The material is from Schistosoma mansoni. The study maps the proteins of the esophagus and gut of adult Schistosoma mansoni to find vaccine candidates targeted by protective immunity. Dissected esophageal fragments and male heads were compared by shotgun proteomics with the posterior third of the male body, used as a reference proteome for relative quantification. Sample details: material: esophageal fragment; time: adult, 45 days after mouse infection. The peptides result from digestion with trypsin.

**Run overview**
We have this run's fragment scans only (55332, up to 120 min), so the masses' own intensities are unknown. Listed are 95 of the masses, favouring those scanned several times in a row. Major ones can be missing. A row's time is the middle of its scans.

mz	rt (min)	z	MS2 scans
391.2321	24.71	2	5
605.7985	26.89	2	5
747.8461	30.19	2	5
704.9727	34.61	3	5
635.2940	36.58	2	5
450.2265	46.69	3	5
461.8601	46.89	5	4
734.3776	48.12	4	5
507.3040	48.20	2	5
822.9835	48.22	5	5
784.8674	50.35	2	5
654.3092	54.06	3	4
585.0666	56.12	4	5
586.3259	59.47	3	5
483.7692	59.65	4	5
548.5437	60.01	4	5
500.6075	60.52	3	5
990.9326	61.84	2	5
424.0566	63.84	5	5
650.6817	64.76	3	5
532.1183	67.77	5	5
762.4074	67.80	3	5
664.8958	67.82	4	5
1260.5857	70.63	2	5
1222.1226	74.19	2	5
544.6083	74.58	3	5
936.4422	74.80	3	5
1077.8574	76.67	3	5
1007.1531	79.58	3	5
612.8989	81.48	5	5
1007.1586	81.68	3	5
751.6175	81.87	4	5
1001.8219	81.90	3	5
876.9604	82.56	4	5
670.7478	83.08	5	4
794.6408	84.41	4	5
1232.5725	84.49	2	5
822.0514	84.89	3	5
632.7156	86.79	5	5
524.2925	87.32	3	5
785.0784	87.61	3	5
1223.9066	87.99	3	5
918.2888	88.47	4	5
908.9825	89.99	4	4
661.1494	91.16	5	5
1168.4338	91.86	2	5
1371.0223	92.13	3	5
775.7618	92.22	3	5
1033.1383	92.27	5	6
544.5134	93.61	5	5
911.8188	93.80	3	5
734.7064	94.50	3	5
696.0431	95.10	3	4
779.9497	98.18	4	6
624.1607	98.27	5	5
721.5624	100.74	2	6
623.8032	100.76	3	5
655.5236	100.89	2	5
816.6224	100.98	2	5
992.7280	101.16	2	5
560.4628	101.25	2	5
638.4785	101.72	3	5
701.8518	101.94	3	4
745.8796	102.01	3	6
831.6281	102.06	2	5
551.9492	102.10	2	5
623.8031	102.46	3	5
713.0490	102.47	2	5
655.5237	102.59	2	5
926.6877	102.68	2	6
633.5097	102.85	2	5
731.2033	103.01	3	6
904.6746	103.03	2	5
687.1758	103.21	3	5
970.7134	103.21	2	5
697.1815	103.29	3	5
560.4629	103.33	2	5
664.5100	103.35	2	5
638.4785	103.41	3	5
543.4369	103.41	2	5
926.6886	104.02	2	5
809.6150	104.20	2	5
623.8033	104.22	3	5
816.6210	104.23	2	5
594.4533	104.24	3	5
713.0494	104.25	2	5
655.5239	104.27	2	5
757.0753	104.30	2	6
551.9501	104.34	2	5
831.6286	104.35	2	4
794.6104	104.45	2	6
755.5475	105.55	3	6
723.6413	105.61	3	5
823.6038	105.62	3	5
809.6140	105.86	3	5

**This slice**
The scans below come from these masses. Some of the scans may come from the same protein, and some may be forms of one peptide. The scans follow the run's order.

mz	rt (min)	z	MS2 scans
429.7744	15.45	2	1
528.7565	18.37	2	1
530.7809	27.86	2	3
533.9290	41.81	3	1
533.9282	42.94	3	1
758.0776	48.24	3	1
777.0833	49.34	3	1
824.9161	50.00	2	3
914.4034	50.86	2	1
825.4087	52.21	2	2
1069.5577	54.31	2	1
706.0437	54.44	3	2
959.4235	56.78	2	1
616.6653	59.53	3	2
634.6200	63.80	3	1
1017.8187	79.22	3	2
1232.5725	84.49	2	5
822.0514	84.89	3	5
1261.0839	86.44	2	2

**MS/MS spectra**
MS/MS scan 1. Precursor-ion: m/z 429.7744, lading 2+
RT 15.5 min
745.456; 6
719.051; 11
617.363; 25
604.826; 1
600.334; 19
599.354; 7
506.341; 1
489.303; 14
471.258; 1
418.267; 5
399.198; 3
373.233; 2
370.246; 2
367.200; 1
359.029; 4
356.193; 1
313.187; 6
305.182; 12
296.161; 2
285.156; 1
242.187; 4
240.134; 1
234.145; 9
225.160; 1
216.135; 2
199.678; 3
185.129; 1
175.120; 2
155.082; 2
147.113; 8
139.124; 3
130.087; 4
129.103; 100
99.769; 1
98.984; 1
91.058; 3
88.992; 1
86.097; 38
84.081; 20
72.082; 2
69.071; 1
Candidate: IKQAIASK, firm
Explained peaks: y1 at 147.113 | y2 at 234.145 | y3 at 305.182 | y4 at 418.267 | y5 at 489.303 | y6 at 617.363 | y7 at 745.456 | y7++ at 373.233 | b2 at 242.187 | b3 at 370.246 | y1-H2O at 129.103 | y1-NH3 at 130.087 | y2-H2O at 216.135 | y6-H2O at 599.354 | y6-NH3 at 600.334 | b2-NH3 at 225.160 | int AI at 185.129 | int QAI at 313.187 | Imm-K-NH3 at 84.081 | Imm-L/I at 86.097

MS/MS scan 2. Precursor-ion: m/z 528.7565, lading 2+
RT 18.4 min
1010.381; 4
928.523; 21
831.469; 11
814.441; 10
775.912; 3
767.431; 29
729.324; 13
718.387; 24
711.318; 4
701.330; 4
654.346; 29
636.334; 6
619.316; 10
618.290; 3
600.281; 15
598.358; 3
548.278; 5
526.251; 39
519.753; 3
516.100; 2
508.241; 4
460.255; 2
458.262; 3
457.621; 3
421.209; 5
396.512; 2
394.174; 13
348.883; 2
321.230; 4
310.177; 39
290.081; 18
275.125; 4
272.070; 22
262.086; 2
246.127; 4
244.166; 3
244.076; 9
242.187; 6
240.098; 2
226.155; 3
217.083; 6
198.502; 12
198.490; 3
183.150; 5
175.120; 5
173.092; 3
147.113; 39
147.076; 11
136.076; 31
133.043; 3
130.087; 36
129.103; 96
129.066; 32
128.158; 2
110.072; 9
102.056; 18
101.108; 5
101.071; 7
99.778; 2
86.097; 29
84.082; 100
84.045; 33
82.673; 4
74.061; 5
Candidate: EC(+57.02)LKSEYK, firm
Explained peaks: y1 at 147.113 | y2 at 310.177 | y4 at 526.251 | y5 at 654.346 | y6 at 767.431 | b2 at 290.081 | b5 at 618.290 | y1-H2O at 129.103 | y1-NH3 at 130.087 | y3-H2O at 421.209 | y4-H2O at 508.241 | y5-H2O at 636.334 | b2-H2O at 272.070 | b5-H2O at 600.281 | b6-H2O at 729.324 | a1 at 102.056 | a2 at 262.086 | precursor-H2O++ at 519.753 | int SE at 217.083 | int LK at 242.187 | int LKSE at 458.262 | Imm-E-H2O at 84.045 | Imm-K-NH3 at 84.082 | Imm-L/I at 86.097 | Imm-K at 101.108 | Imm-C(cam) at 133.043 | Imm-Y at 136.076

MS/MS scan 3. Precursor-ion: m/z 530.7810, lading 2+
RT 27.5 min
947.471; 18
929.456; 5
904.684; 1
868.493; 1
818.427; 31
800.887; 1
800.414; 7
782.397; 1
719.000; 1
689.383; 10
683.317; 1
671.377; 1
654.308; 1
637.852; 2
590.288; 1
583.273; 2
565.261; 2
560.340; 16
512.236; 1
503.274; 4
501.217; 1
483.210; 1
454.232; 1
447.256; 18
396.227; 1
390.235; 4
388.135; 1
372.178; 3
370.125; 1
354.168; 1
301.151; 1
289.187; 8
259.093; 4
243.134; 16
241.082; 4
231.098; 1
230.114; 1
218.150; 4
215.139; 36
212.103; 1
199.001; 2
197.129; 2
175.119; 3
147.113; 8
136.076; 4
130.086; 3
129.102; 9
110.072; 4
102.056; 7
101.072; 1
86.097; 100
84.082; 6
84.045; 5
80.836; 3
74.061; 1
Candidate: IEEELGTAAK, firm
Explained peaks: y1 at 147.113 | y2 at 218.150 | y3 at 289.187 | y4 at 390.235 | y5 at 447.256 | y6 at 560.340 | y7 at 689.383 | y8 at 818.427 | y9 at 947.471 | b2 at 243.134 | b3 at 372.178 | b4 at 501.217 | y1-H2O at 129.102 | y1-NH3 at 130.086 | y7-H2O at 671.377 | y8-H2O at 800.414 | y9-H2O at 929.456 | b3-H2O at 354.168 | b4-H2O at 483.210 | a2 at 215.139 | int GTA-H2O at 212.103 | int GTA at 230.114 | int EE-CO at 231.098 | int EE-H2O at 241.082 | int EE at 259.093 | int GTAA at 301.151 | int EEE-H2O at 370.125 | int EEE at 388.135 | Imm-T at 74.061 | Imm-E-H2O at 84.045 | Imm-K-NH3 at 84.082 | Imm-L/I at 86.097 | Imm-E at 102.056

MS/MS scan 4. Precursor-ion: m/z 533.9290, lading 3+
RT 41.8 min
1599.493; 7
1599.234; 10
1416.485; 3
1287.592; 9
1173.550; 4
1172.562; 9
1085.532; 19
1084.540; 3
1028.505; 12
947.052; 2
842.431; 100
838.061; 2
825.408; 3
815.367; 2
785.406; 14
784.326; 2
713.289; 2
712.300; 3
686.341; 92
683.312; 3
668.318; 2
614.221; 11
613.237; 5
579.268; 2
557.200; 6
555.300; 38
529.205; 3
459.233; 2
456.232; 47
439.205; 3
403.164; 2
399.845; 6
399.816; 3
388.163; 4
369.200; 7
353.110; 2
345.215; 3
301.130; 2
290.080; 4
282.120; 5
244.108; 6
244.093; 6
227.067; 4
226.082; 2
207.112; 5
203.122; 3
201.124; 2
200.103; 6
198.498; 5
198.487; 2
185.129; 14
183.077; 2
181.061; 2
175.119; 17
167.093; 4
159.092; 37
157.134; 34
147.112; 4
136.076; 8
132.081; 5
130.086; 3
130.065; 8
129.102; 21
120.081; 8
Candidate: LAQDSGWGVMVSH(+57.02)R, good
Explained peaks: y1 at 175.119 | y2 at 369.200 | y3 at 456.232 | y4 at 555.300 | y5 at 686.341 | y6 at 785.406 | y7 at 842.431 | y8 at 1028.505 | y9 at 1085.532 | y10 at 1172.562 | y11 at 1287.592 | b2 at 185.129 | b8 at 815.367 | y3-NH3 at 439.205 | y7-NH3 at 825.408 | a2 at 157.134 | int AQ at 200.103 | int QD at 244.093 | int GW at 244.108 | int SH(+57.02) at 282.120 | int GWG at 301.130 | int SGWG at 388.163 | Imm-W at 159.092

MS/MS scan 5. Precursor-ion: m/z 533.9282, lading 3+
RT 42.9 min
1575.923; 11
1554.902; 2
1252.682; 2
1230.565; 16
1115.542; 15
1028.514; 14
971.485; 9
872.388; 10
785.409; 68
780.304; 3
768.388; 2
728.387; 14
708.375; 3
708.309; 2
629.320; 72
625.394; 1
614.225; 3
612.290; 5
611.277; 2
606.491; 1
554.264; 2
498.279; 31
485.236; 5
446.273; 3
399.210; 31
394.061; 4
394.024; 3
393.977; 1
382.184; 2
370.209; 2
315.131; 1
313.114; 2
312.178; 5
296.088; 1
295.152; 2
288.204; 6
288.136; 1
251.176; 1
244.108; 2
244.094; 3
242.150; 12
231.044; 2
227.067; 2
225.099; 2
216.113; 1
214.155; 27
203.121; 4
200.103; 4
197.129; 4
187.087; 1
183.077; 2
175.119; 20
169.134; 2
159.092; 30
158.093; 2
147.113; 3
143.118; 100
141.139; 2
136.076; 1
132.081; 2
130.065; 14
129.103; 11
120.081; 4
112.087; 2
Candidate: (+57.02)-LAQDSGWGVMVSHR, fair
Explained peaks: y1 at 175.119 | y2 at 312.178 | y3 at 399.210 | y4 at 498.279 | y5 at 629.320 | y6 at 728.387 | y7 at 785.409 | y8 at 971.485 | y9 at 1028.514 | y10 at 1115.542 | y11 at 1230.565 | b2 at 242.150 | b3 at 370.209 | b4 at 485.236 | b8 at 872.388 | y1-NH3 at 158.093 | y2-NH3 at 295.152 | y3-NH3 at 382.184 | y5-NH3 at 612.290 | y7-NH3 at 768.388 | b6-H2O at 611.277 | a1 at 143.118 | a2 at 214.155 | int AQ at 200.103 | int GW-CO at 216.113 | int SH at 225.099 | int QD at 244.094 | int GW at 244.108 | int GVM at 288.136 | int AQD at 315.131 | Imm-R-NH3 at 112.087 | Imm-W at 159.092

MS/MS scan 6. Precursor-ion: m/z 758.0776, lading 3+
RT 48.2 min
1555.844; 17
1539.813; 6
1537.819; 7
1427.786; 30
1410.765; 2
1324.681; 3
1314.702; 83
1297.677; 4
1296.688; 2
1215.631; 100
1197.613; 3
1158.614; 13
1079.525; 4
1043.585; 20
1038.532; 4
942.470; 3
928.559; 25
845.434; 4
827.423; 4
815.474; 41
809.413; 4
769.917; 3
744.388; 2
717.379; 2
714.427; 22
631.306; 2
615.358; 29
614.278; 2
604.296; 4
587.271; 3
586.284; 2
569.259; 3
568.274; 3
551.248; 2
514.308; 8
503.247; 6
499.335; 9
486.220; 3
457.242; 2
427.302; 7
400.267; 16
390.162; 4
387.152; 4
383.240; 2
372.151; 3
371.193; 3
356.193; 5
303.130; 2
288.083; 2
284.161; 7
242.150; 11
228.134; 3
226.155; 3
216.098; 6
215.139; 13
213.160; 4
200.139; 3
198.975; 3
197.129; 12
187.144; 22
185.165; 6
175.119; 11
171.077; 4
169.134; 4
Candidate: LTSSTNIQIVGDDLTVTNPKR, firm
Explained peaks: y1 at 175.119 | y3 at 400.267 | y4 at 514.308 | y5 at 615.358 | y6 at 714.427 | y7 at 815.474 | y8 at 928.559 | y9 at 1043.585 | y10 at 1158.614 | y11 at 1215.631 | y12 at 1314.702 | y13 at 1427.786 | y14 at 1555.844 | b2 at 215.139 | b6 at 604.296 | b7 at 717.379 | b8 at 845.434 | y3-NH3 at 383.240 | y11-H2O at 1197.613 | y12-H2O at 1296.688 | y12-NH3 at 1297.677 | y13-NH3 at 1410.765 | y14-NH3++ at 769.917 | b2-H2O at 197.129 | b3-H2O at 284.161 | b4-H2O at 371.193 | b6-H2O at 586.284 | b6-NH3 at 587.271 | b8-H2O at 827.423 | a2 at 187.144 | int IV-CO at 185.165 | int NI-CO at 200.139 | int IV at 213.160 | int TN at 216.098 | int PK at 226.155 | int NI at 228.134 | int IQ at 242.150 | int GDD at 288.083 | int STN at 303.130 | int NIQ at 356.193 | int VGDD at 387.152 | int SSTN at 390.162 | int TNIQ at 457.242

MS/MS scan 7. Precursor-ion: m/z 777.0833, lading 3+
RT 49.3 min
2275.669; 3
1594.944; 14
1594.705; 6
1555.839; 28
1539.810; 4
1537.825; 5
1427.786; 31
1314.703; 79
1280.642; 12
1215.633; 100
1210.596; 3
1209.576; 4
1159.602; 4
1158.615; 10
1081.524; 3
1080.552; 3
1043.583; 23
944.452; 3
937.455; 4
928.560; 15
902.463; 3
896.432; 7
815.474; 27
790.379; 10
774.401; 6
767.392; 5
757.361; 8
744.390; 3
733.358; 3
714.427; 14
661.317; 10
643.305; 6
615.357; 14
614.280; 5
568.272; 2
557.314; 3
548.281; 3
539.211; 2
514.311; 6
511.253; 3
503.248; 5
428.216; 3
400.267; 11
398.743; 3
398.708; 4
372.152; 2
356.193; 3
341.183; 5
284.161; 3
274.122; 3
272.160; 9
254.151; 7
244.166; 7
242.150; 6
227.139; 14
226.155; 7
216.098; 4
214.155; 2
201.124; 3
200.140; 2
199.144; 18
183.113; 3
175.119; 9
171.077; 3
Compared with scan 6, the neutral mass is about 57.02 Da heavier. Shared peaks include that scan's y7, y8, y9, y10, y11, y12, y13 and y14. Moved by the same mass: that scan's b2 to 272.160, b6 to 661.317, b7 to 774.401, b8 to 902.463.
Candidate: (+57.02)-LTSSTNIQIVGDDLTVTNPKR, fair
Explained peaks: y1 at 175.119 | y3 at 400.267 | y4 at 514.311 | y5 at 615.357 | y6 at 714.427 | y7 at 815.474 | y8 at 928.560 | y9 at 1043.583 | y10 at 1158.615 | y11 at 1215.633 | y12 at 1314.703 | y13 at 1427.786 | y14 at 1555.839 | b2 at 272.160 | b6 at 661.317 | b7 at 774.401 | b8 at 902.463 | y14-H2O at 1537.825 | b2-H2O at 254.151 | b3-H2O at 341.183 | b4-H2O at 428.216 | b6-H2O at 643.305 | a2 at 244.166 | int TV-H2O at 183.113 | int TV at 201.124 | int IQ-CO at 214.155 | int TN at 216.098 | int PK at 226.155 | int IQ at 242.150 | int NIQ at 356.193

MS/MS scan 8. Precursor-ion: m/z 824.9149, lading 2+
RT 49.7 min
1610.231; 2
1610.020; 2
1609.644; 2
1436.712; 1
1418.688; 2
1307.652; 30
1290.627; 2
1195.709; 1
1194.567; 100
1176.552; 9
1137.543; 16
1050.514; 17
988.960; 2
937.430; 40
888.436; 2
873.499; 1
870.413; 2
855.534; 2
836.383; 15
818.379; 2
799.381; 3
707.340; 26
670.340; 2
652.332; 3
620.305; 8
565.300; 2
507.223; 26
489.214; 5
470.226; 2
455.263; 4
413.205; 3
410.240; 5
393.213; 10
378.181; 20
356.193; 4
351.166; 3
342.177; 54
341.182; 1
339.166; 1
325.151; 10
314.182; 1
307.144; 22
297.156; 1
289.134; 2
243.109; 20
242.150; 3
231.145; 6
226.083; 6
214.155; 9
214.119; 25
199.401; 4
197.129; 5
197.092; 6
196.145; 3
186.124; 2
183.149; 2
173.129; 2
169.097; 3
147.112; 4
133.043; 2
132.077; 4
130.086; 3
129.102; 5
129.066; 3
Candidate: VNQIGSLTESIEAC(+57.02)K, firm
Explained peaks: y1 at 147.112 | y2 at 307.144 | y3 at 378.181 | y4 at 507.223 | y5 at 620.305 | y6 at 707.340 | y7 at 836.383 | y8 at 937.430 | y9 at 1050.514 | y10 at 1137.543 | y11 at 1194.567 | y12 at 1307.652 | b2 at 214.119 | b3 at 342.177 | b4 at 455.263 | y1-H2O at 129.102 | y1-NH3 at 130.086 | y2-H2O at 289.134 | y4-H2O at 489.214 | y7-H2O at 818.379 | y11-H2O at 1176.552 | y12-NH3 at 1290.627 | y13-NH3 at 1418.688 | b2-NH3 at 197.092 | b3-NH3 at 325.151 | a2 at 186.124 | a3 at 314.182 | int QI-CO at 214.155 | int QI at 242.150 | int NQ at 243.109 | int NQI at 356.193 | Imm-C(cam) at 133.043

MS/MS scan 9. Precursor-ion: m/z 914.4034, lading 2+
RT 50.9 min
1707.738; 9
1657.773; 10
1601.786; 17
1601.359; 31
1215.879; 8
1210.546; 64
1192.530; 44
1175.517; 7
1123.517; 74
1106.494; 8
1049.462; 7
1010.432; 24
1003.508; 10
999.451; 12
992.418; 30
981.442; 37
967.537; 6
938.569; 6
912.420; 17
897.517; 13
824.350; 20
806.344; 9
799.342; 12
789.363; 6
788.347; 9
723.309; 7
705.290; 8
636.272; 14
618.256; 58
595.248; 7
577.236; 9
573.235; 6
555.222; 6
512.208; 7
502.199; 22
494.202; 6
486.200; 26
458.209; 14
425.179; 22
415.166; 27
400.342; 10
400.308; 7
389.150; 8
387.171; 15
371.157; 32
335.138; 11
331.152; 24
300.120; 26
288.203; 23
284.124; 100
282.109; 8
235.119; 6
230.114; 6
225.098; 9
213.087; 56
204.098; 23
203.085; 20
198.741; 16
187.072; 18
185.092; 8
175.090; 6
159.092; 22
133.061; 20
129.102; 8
Candidate: NPHSAESTWLSPDAMAN, firm
Explained peaks: y1 at 133.061 | y2 at 204.098 | y3 at 335.138 | y6 at 618.256 | y7 at 705.290 | y11 at 1192.530 | b6 at 636.272 | b7 at 723.309 | b8 at 824.350 | b9 at 1010.432 | b10 at 1123.517 | b11 at 1210.546 | y2-NH3 at 187.072 | y4-NH3 at 389.150 | b3-H2O at 331.152 | b8-H2O at 806.344 | b9-H2O at 992.418 | b10-NH3 at 1106.494 | int AM-CO at 175.090 | int SP at 185.092 | int AM at 203.085 | int PD at 213.087 | int HS at 225.098 | int PH at 235.119 | int SPD-H2O at 282.109 | int PDA at 284.124 | int SPD at 300.120 | int SPDA at 371.157 | int PDAM at 415.166 | int HSAE at 425.179 | int PDAMA at 486.200 | Imm-W at 159.092

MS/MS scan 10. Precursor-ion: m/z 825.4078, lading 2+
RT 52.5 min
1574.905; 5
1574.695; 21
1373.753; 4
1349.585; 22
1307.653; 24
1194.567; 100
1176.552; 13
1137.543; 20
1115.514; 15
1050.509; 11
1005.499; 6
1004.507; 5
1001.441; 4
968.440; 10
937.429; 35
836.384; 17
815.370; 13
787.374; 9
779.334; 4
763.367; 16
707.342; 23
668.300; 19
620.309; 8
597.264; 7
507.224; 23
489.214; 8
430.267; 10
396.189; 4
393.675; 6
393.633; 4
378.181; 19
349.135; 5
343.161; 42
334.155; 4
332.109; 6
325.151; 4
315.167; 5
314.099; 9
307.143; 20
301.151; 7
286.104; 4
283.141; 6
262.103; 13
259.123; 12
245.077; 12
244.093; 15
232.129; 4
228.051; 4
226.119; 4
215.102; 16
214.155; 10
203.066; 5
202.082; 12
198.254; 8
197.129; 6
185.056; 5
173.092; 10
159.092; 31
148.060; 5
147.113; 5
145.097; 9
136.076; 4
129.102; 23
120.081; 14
Relative to scan 8, this peptide measures about 0.99 Da heavier. Shared peaks include that scan's y5, y6, y7, y8, y9, y10, y11 and y12. Shifted by that mass: that scan's b2 to 215.102, b3 to 343.161.
Candidate: VN(+0.98)QIGSLTESIEAC(+57.02)K, firm
Explained peaks: y1 at 147.113 | y2 at 307.143 | y3 at 378.181 | y4 at 507.224 | y5 at 620.309 | y6 at 707.342 | y7 at 836.384 | y8 at 937.429 | y9 at 1050.509 | y10 at 1137.543 | y11 at 1194.567 | y12 at 1307.653 | b2 at 215.102 | b3 at 343.161 | y1-H2O at 129.102 | y4-H2O at 489.214 | y11-H2O at 1176.552 | b3-H2O at 325.151 | a3 at 315.167 | int N(+0.98)Q at 244.093

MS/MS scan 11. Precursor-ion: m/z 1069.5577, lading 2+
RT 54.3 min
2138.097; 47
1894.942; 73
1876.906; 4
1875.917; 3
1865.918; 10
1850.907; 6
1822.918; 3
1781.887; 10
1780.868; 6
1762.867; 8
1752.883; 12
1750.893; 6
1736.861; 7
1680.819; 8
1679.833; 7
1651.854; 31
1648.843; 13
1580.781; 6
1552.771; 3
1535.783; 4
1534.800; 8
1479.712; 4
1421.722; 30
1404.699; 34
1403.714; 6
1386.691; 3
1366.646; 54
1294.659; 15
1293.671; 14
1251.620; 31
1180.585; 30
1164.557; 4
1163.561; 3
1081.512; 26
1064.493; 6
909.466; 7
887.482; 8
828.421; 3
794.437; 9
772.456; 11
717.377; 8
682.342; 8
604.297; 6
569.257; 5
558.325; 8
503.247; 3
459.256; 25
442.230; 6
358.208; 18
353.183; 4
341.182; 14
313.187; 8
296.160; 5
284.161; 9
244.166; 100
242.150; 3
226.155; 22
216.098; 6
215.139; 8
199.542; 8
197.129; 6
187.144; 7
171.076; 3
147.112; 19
Relative to scan 6, the neutral mass is about 134.11 Da lighter. The peaks in common include that scan's b2, b6 and b7. Shifted by that mass: that scan's y11 to 1081.512 (y10 here), y12 to 1180.585 (y11 here), y13 to 1293.671 (y12 here), y14 to 1421.722 (y13 here).
Candidate: LTSSTNIQIVGDDLTVTNPK with a sodium ion in place of a proton (+21.982 Da) (unlocalised), good
Explained peaks: y1 at 147.112 | y2 at 244.166 | y3 at 358.208 | y4 at 459.256 | y5 at 558.325 | y7 at 772.456 | y8 at 887.482 | y10 at 1081.512 | y11 at 1180.585 | y12 at 1293.671 | y13 at 1421.722 | y14 at 1534.800 | y15 at 1648.843 | b2 at 215.139 | b6 at 604.297 | b7 at 717.377 | b12 at 1251.620 | b13 at 1366.646 | b14 at 1479.712 | b15 at 1580.781 | b16 at 1679.833 | b18 at 1894.942 | y2-H2O at 226.155 | y3-NH3 at 341.182 | y4-NH3 at 442.230 | y10-NH3 at 1064.493 | y11-NH3 at 1163.561 | y13-H2O at 1403.714 | y13-NH3 at 1404.699 | b2-H2O at 197.129 | b3-H2O at 284.161 | b17-H2O at 1762.867 | b18-H2O at 1876.906 | a2 at 187.144 | a16 at 1651.854 | precursor at 2138.097 | int TN at 216.098 | int IQ at 242.150 | y11-NH3 M+1 at 1164.557

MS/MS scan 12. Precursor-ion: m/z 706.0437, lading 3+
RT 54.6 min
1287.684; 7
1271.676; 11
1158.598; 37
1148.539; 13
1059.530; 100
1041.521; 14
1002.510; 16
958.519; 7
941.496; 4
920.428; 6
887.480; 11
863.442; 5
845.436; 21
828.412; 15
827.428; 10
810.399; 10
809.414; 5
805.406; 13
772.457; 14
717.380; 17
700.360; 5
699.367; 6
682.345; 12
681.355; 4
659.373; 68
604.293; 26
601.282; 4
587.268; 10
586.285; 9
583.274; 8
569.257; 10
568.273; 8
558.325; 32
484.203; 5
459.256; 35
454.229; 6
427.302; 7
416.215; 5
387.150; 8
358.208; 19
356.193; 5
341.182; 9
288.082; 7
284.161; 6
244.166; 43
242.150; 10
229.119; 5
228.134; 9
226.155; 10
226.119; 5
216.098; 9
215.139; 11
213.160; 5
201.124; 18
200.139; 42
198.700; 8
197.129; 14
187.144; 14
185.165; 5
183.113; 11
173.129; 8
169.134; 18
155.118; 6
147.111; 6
Relative to scan 11, the neutral mass is about 21.99 Da lighter. The peaks in common include scan 11's b7, y1, y2, y3, y4, y5, y7 and y8. Moved by the same mass: that scan's y10 to 1059.530, y11 to 1158.598, y12 to 1271.676.
Candidate: LTSSTNIQIVGDDLTVTNPK, firm
Explained peaks: y1 at 147.111 | y2 at 244.166 | y3 at 358.208 | y4 at 459.256 | y5 at 558.325 | y6 at 659.373 | y7 at 772.457 | y8 at 887.480 | y9 at 1002.510 | y10 at 1059.530 | y11 at 1158.598 | y12 at 1271.676 | b2 at 215.139 | b6 at 604.293 | b7 at 717.380 | b8 at 845.436 | b9 at 958.519 | y2-H2O at 226.155 | y3-NH3 at 341.182 | y10-H2O at 1041.521 | b2-H2O at 197.129 | b3-H2O at 284.161 | b6-H2O at 586.285 | b6-NH3 at 587.268 | b7-H2O at 699.367 | b8-H2O at 827.428 | b8-NH3 at 828.412 | b9-NH3 at 941.496 | a2 at 187.144 | precursor-NH3+++ at 700.360 | int TV-CO at 173.129 | int TV-H2O at 183.113 | int IV-CO at 185.165 | int NI-CO at 200.139 | int TV at 201.124 | int IV at 213.160 | int TN at 216.098 | int NI at 228.134 | int DL at 229.119 | int IQ at 242.150 | int GDD at 288.082 | int NIQ at 356.193 | int VGDD at 387.150 | int STNI at 416.215

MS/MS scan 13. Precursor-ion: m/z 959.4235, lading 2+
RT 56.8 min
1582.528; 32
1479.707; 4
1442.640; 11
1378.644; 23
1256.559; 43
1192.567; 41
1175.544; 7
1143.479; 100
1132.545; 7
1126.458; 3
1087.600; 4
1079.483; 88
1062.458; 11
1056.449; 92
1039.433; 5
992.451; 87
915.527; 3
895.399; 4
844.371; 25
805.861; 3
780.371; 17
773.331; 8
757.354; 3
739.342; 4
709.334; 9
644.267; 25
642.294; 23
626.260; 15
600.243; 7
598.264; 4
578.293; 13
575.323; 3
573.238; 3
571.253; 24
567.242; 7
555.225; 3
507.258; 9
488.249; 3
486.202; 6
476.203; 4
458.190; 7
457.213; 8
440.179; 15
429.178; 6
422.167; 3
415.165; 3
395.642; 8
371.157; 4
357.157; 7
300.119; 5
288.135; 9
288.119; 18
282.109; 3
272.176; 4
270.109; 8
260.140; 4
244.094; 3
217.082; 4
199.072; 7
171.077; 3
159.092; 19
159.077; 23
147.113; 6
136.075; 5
Candidate: SAESTWLSPDAMANM(+15.99)YK, firm
Explained peaks: y1 at 147.113 | y3 at 457.213 | y4 at 571.253 | y5 at 642.294 | y6 at 773.331 | y7 at 844.371 | y9 at 1056.449 | y10 at 1143.479 | y11 at 1256.559 | y12 at 1442.640 | b2 at 159.077 | b3 at 288.119 | b5 at 476.203 | y3-NH3 at 440.179 | y4-CH4SO at 507.258 | y5-CH4SO at 578.293 | y6-CH4SO at 709.334 | y7-CH4SO at 780.371 | y8-CH4SO at 895.399 | y9-CH4SO at 992.451 | y9-NH3 at 1039.433 | y10-CH4SO at 1079.483 | y10-NH3 at 1126.458 | y11-CH4SO at 1192.567 | y12-CH4SO at 1378.644 | b3-H2O at 270.109 | b5-H2O at 458.190 | b6-H2O at 644.267 | b7-H2O at 757.354 | int ES-H2O at 199.072 | int ES at 217.082 | int TW-CO at 260.140 | int SPD-H2O at 282.109 | int TW at 288.135 | int SPD at 300.119 | int SPDA at 371.157 | int PDAM at 415.165 | int PDAMA at 486.202 | int STWL at 488.249 | int PDAMAN at 600.243 | Imm-Y at 136.075 | Imm-W at 159.092

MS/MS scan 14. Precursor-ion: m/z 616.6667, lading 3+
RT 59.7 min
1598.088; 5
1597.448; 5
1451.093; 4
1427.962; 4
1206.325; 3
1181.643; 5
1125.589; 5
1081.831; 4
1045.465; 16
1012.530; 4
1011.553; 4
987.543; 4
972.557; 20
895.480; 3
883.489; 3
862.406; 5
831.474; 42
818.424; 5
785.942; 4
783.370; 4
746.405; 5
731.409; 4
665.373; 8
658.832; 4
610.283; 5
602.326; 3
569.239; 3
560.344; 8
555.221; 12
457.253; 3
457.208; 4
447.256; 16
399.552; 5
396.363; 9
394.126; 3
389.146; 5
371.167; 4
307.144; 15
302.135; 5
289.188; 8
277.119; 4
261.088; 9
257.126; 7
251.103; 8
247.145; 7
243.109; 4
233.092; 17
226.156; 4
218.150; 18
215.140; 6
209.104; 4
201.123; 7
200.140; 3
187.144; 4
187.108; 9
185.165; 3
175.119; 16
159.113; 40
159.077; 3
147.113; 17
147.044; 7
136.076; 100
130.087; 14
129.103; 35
Compared with scan 3, this peptide measures about 787.43 Da heavier. The peaks in common include that scan's y1, y2, y3, y5, y6 and y8.
Candidate: YNQLLRIEEELGTAAK, firm
Explained peaks: y1 at 147.113 | y2 at 218.150 | y3 at 289.188 | y5 at 447.256 | y6 at 560.344 | y8 at 818.424 | y12++ at 665.373 | y14++ at 785.942 | y1-H2O at 129.103 | y1-NH3 at 130.087 | y2-H2O at 200.140 | y2-NH3 at 201.123 | y4-NH3++ at 187.108 | b2-NH3 at 261.088 | b3-NH3 at 389.146 | Imm-Y at 136.076

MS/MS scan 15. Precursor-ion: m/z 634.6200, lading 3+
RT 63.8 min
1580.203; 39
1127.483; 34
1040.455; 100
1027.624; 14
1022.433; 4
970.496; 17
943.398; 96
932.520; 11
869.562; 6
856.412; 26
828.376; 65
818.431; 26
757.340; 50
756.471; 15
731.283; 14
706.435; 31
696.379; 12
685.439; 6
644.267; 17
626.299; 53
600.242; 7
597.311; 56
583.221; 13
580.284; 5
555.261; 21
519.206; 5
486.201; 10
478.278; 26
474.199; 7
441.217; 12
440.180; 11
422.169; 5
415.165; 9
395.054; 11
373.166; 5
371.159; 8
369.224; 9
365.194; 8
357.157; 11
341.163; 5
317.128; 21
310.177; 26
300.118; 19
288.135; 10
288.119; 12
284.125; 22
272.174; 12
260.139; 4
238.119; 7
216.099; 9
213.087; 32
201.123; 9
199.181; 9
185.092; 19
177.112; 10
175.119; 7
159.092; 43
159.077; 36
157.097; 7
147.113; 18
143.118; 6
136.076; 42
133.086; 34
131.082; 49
Relative to scan 13, this peptide measures about 15.99 Da lighter. Shared peaks include scan 13's b2, b3 and y1. Moved by the same mass: that scan's y3 to 441.217, y4 to 555.261, y5 to 626.299, y6 to 757.340, y7 to 828.376.
Candidate: SAESTWLSPDAMANMYK, firm
Explained peaks: y1 at 147.113 | y2 at 310.177 | y3 at 441.217 | y4 at 555.261 | y5 at 626.299 | y6 at 757.340 | y7 at 828.376 | y8 at 943.398 | y9 at 1040.455 | y10 at 1127.483 | b2 at 159.077 | b3 at 288.119 | b6-H2O at 644.267 | a2 at 131.082 | int SP-CO at 157.097 | int SP at 185.092 | int LS at 201.123 | int PD at 213.087 | int TW-CO at 260.139 | int PDA at 284.125 | int TW at 288.135 | int SPD at 300.118 | int MAN at 317.128 | int SPDA at 371.159 | int PDAM at 415.165 | int PDAMA at 486.201 | int PDAMAN at 600.242 | Imm-Y at 136.076 | Imm-W at 159.092

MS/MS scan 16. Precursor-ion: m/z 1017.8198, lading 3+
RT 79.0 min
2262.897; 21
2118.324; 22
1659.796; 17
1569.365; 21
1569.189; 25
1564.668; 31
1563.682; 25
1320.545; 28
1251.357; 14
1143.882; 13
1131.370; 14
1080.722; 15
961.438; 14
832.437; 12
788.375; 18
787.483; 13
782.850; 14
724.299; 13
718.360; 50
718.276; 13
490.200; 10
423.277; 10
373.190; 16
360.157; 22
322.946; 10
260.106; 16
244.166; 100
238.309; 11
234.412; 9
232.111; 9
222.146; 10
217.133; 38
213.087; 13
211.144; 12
Candidate: QMISKFPIVSIEDPFDQDDWETWPK, good
Explained peaks: y2 at 244.166 | y7 at 961.438 | y12 at 1563.682 | b2 at 260.106 | b3 at 373.190 | b7 at 832.437 | b6-NH3 at 718.360 | a2 at 232.111 | int DPF at 360.157

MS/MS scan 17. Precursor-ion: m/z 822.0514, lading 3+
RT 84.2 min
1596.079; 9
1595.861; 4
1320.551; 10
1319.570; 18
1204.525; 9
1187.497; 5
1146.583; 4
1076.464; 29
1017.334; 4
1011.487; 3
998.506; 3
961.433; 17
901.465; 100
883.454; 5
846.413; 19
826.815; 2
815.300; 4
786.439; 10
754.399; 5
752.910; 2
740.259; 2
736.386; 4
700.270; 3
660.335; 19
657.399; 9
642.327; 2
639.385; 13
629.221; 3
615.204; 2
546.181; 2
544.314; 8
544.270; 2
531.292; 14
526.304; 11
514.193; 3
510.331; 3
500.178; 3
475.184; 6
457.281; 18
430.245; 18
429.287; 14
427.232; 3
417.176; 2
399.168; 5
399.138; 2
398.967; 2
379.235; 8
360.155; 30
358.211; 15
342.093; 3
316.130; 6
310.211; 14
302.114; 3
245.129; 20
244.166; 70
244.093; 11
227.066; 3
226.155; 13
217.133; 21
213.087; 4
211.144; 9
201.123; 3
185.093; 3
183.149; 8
Against scan 16, the neutral mass is about 587.31 Da lighter. The peaks in common include that scan's y2 and y7. Moved by the same mass: that scan's b7 to 245.129 (b2 here).
Candidate: FPIVSIEDPFDQDDWETWPK, firm
Explained peaks: y2 at 244.166 | y3 at 430.245 | y4 at 531.292 | y5 at 660.335 | y6 at 846.413 | y7 at 961.433 | y8 at 1076.464 | y9 at 1204.525 | b2 at 245.129 | b3 at 358.211 | b4 at 457.281 | b5 at 544.314 | b6 at 657.399 | b7 at 786.439 | b8 at 901.465 | y2-H2O at 226.155 | y5-H2O at 642.327 | y9-NH3 at 1187.497 | b5-H2O at 526.304 | b6-H2O at 639.385 | b8-H2O at 883.454 | a2 at 217.133 | a4 at 429.287 | int PI-CO at 183.149 | int DP-CO at 185.093 | int SI at 201.123 | int PI at 211.144 | int DP at 213.087 | int DQ at 244.093 | int DW at 302.114 | int PIV at 310.211 | int WE at 316.130 | int DPF at 360.155 | int WET-H2O at 399.168 | int WET at 417.176 | int DPFD at 475.184 | int PIVSI at 510.331 | int DDWE at 546.181

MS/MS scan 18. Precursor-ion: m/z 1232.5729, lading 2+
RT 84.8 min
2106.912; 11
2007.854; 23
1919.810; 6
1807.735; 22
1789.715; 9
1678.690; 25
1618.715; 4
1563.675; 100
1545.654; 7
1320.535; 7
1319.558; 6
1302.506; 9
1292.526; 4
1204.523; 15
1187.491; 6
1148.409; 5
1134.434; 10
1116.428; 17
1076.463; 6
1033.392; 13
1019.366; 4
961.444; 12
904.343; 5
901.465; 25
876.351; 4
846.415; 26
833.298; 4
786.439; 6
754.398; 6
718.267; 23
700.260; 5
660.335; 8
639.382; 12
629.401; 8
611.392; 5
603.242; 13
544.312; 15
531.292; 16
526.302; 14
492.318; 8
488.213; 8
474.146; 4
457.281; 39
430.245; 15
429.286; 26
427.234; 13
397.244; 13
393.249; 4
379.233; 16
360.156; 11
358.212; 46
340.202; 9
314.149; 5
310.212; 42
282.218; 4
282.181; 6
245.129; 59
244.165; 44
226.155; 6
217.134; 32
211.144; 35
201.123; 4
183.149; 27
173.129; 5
The same neutral mass as scan 17, at another charge. Shared peaks include scan 17's y2, y3, y4, y5, y6, y7, y8 and y9.
Candidate: FPIVSIEDPFDQDDWETWPK, firm
Explained peaks: y2 at 244.165 | y3 at 430.245 | y4 at 531.292 | y5 at 660.335 | y6 at 846.415 | y7 at 961.444 | y8 at 1076.463 | y9 at 1204.523 | y10 at 1319.558 | y12 at 1563.675 | y13 at 1678.690 | y14 at 1807.735 | y16 at 2007.854 | y17 at 2106.912 | b2 at 245.129 | b3 at 358.212 | b4 at 457.281 | b5 at 544.312 | b7 at 786.439 | b8 at 901.465 | b14 at 1618.715 | y2-H2O at 226.155 | y9-NH3 at 1187.491 | y12-H2O at 1545.654 | y14-H2O at 1789.715 | b3-H2O at 340.202 | b5-H2O at 526.302 | b6-H2O at 639.382 | a2 at 217.134 | a4 at 429.286 | int SI-CO at 173.129 | int PI-CO at 183.149 | int SI at 201.123 | int PI at 211.144 | int PIV at 310.212 | int DPF at 360.156 | int PIVS at 397.244 | int DQDD at 474.146 | int PFDQ at 488.213 | int PFDQD at 603.242 | int PFDQDD at 718.267

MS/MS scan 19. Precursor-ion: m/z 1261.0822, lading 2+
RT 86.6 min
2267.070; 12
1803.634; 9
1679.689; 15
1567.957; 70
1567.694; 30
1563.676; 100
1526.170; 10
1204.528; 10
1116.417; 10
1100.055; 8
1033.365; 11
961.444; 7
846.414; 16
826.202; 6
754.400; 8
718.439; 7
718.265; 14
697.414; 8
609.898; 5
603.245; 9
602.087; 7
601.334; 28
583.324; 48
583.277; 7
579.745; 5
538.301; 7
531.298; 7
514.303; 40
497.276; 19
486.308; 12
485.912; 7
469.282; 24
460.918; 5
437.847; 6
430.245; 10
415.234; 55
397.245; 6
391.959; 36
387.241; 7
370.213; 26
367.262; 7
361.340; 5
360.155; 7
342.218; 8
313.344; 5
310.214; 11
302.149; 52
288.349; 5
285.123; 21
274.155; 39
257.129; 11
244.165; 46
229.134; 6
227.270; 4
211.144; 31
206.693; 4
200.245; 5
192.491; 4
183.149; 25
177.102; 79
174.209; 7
Compared with scan 17, this peptide measures about 57.02 Da heavier. Shared peaks include scan 17's y2, y3, y4, y6, y7 and y9. Moved by the same mass: scan 17's b2 to 302.149, b3 to 415.234, b4 to 514.303, b5 to 601.334.
Candidate: (+57.02)-FPIVSIEDPFDQDDWETWPK, fair
Explained peaks: y2 at 244.165 | y3 at 430.245 | y4 at 531.298 | y6 at 846.414 | y7 at 961.444 | y9 at 1204.528 | y12 at 1563.676 | b2 at 302.149 | b3 at 415.234 | b4 at 514.303 | b5 at 601.334 | b5-H2O at 583.324 | a1 at 177.102 | a2 at 274.155 | a3 at 387.241 | a4 at 486.308 | int PI-CO at 183.149 | int PI at 211.144 | int PIV at 310.214 | int DPF at 360.155 | int PIVS at 397.245 | int PFDQD at 603.245 | int PFDQDD at 718.265

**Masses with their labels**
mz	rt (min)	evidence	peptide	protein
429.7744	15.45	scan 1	IKQAIASK	ENO
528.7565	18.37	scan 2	EC(+57.02)LKSEYK	ATP synthase subunit epsilon, mitochondrial (A0A3Q0KGX6)
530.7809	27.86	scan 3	IEEELGTAAK	ENO
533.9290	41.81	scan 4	LAQDSGWGVMVSH(+57.02)R	ENO
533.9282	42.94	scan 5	(+57.02)-LAQDSGWGVMVSHR (uncertain)	ENO, if the peptide is right
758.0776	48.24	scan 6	LTSSTNIQIVGDDLTVTNPKR	ENO
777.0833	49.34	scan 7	(+57.02)-LTSSTNIQIVGDDLTVTNPKR (uncertain)	ENO, if the peptide is right
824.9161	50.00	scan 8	VNQIGSLTESIEAC(+57.02)K	ENO
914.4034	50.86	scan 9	NPHSAESTWLSPDAMAN	ENO
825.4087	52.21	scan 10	VN(+0.98)QIGSLTESIEAC(+57.02)K	ENO
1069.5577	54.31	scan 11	LTSSTNIQIVGDDLTVTNPK + a sodium ion in place of a proton (+21.982 Da) (site open)	ENO
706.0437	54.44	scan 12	LTSSTNIQIVGDDLTVTNPK	ENO
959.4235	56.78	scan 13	SAESTWLSPDAMANM(+15.99)YK	ENO
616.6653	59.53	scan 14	YNQLLRIEEELGTAAK	ENO
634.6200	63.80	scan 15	SAESTWLSPDAMANMYK	ENO
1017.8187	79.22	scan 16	QMISKFPIVSIEDPFDQDDWETWPK	ENO
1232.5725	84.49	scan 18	FPIVSIEDPFDQDDWETWPK	ENO
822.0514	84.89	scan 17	FPIVSIEDPFDQDDWETWPK	ENO
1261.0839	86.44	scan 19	(+57.02)-FPIVSIEDPFDQDDWETWPK (uncertain)	ENO, if the peptide is right

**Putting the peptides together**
- Scans 1, 3, 4, 6, 8, 9, 10, 11, 12, 13, 14, 15, 16, 17 and 18: 11 peptides of Enolase (ENO, Q27877). These scans cover residues 263-336, 345-373 and 408-423 of its 434 residues. Scans 5, 7 and 19 may belong here too.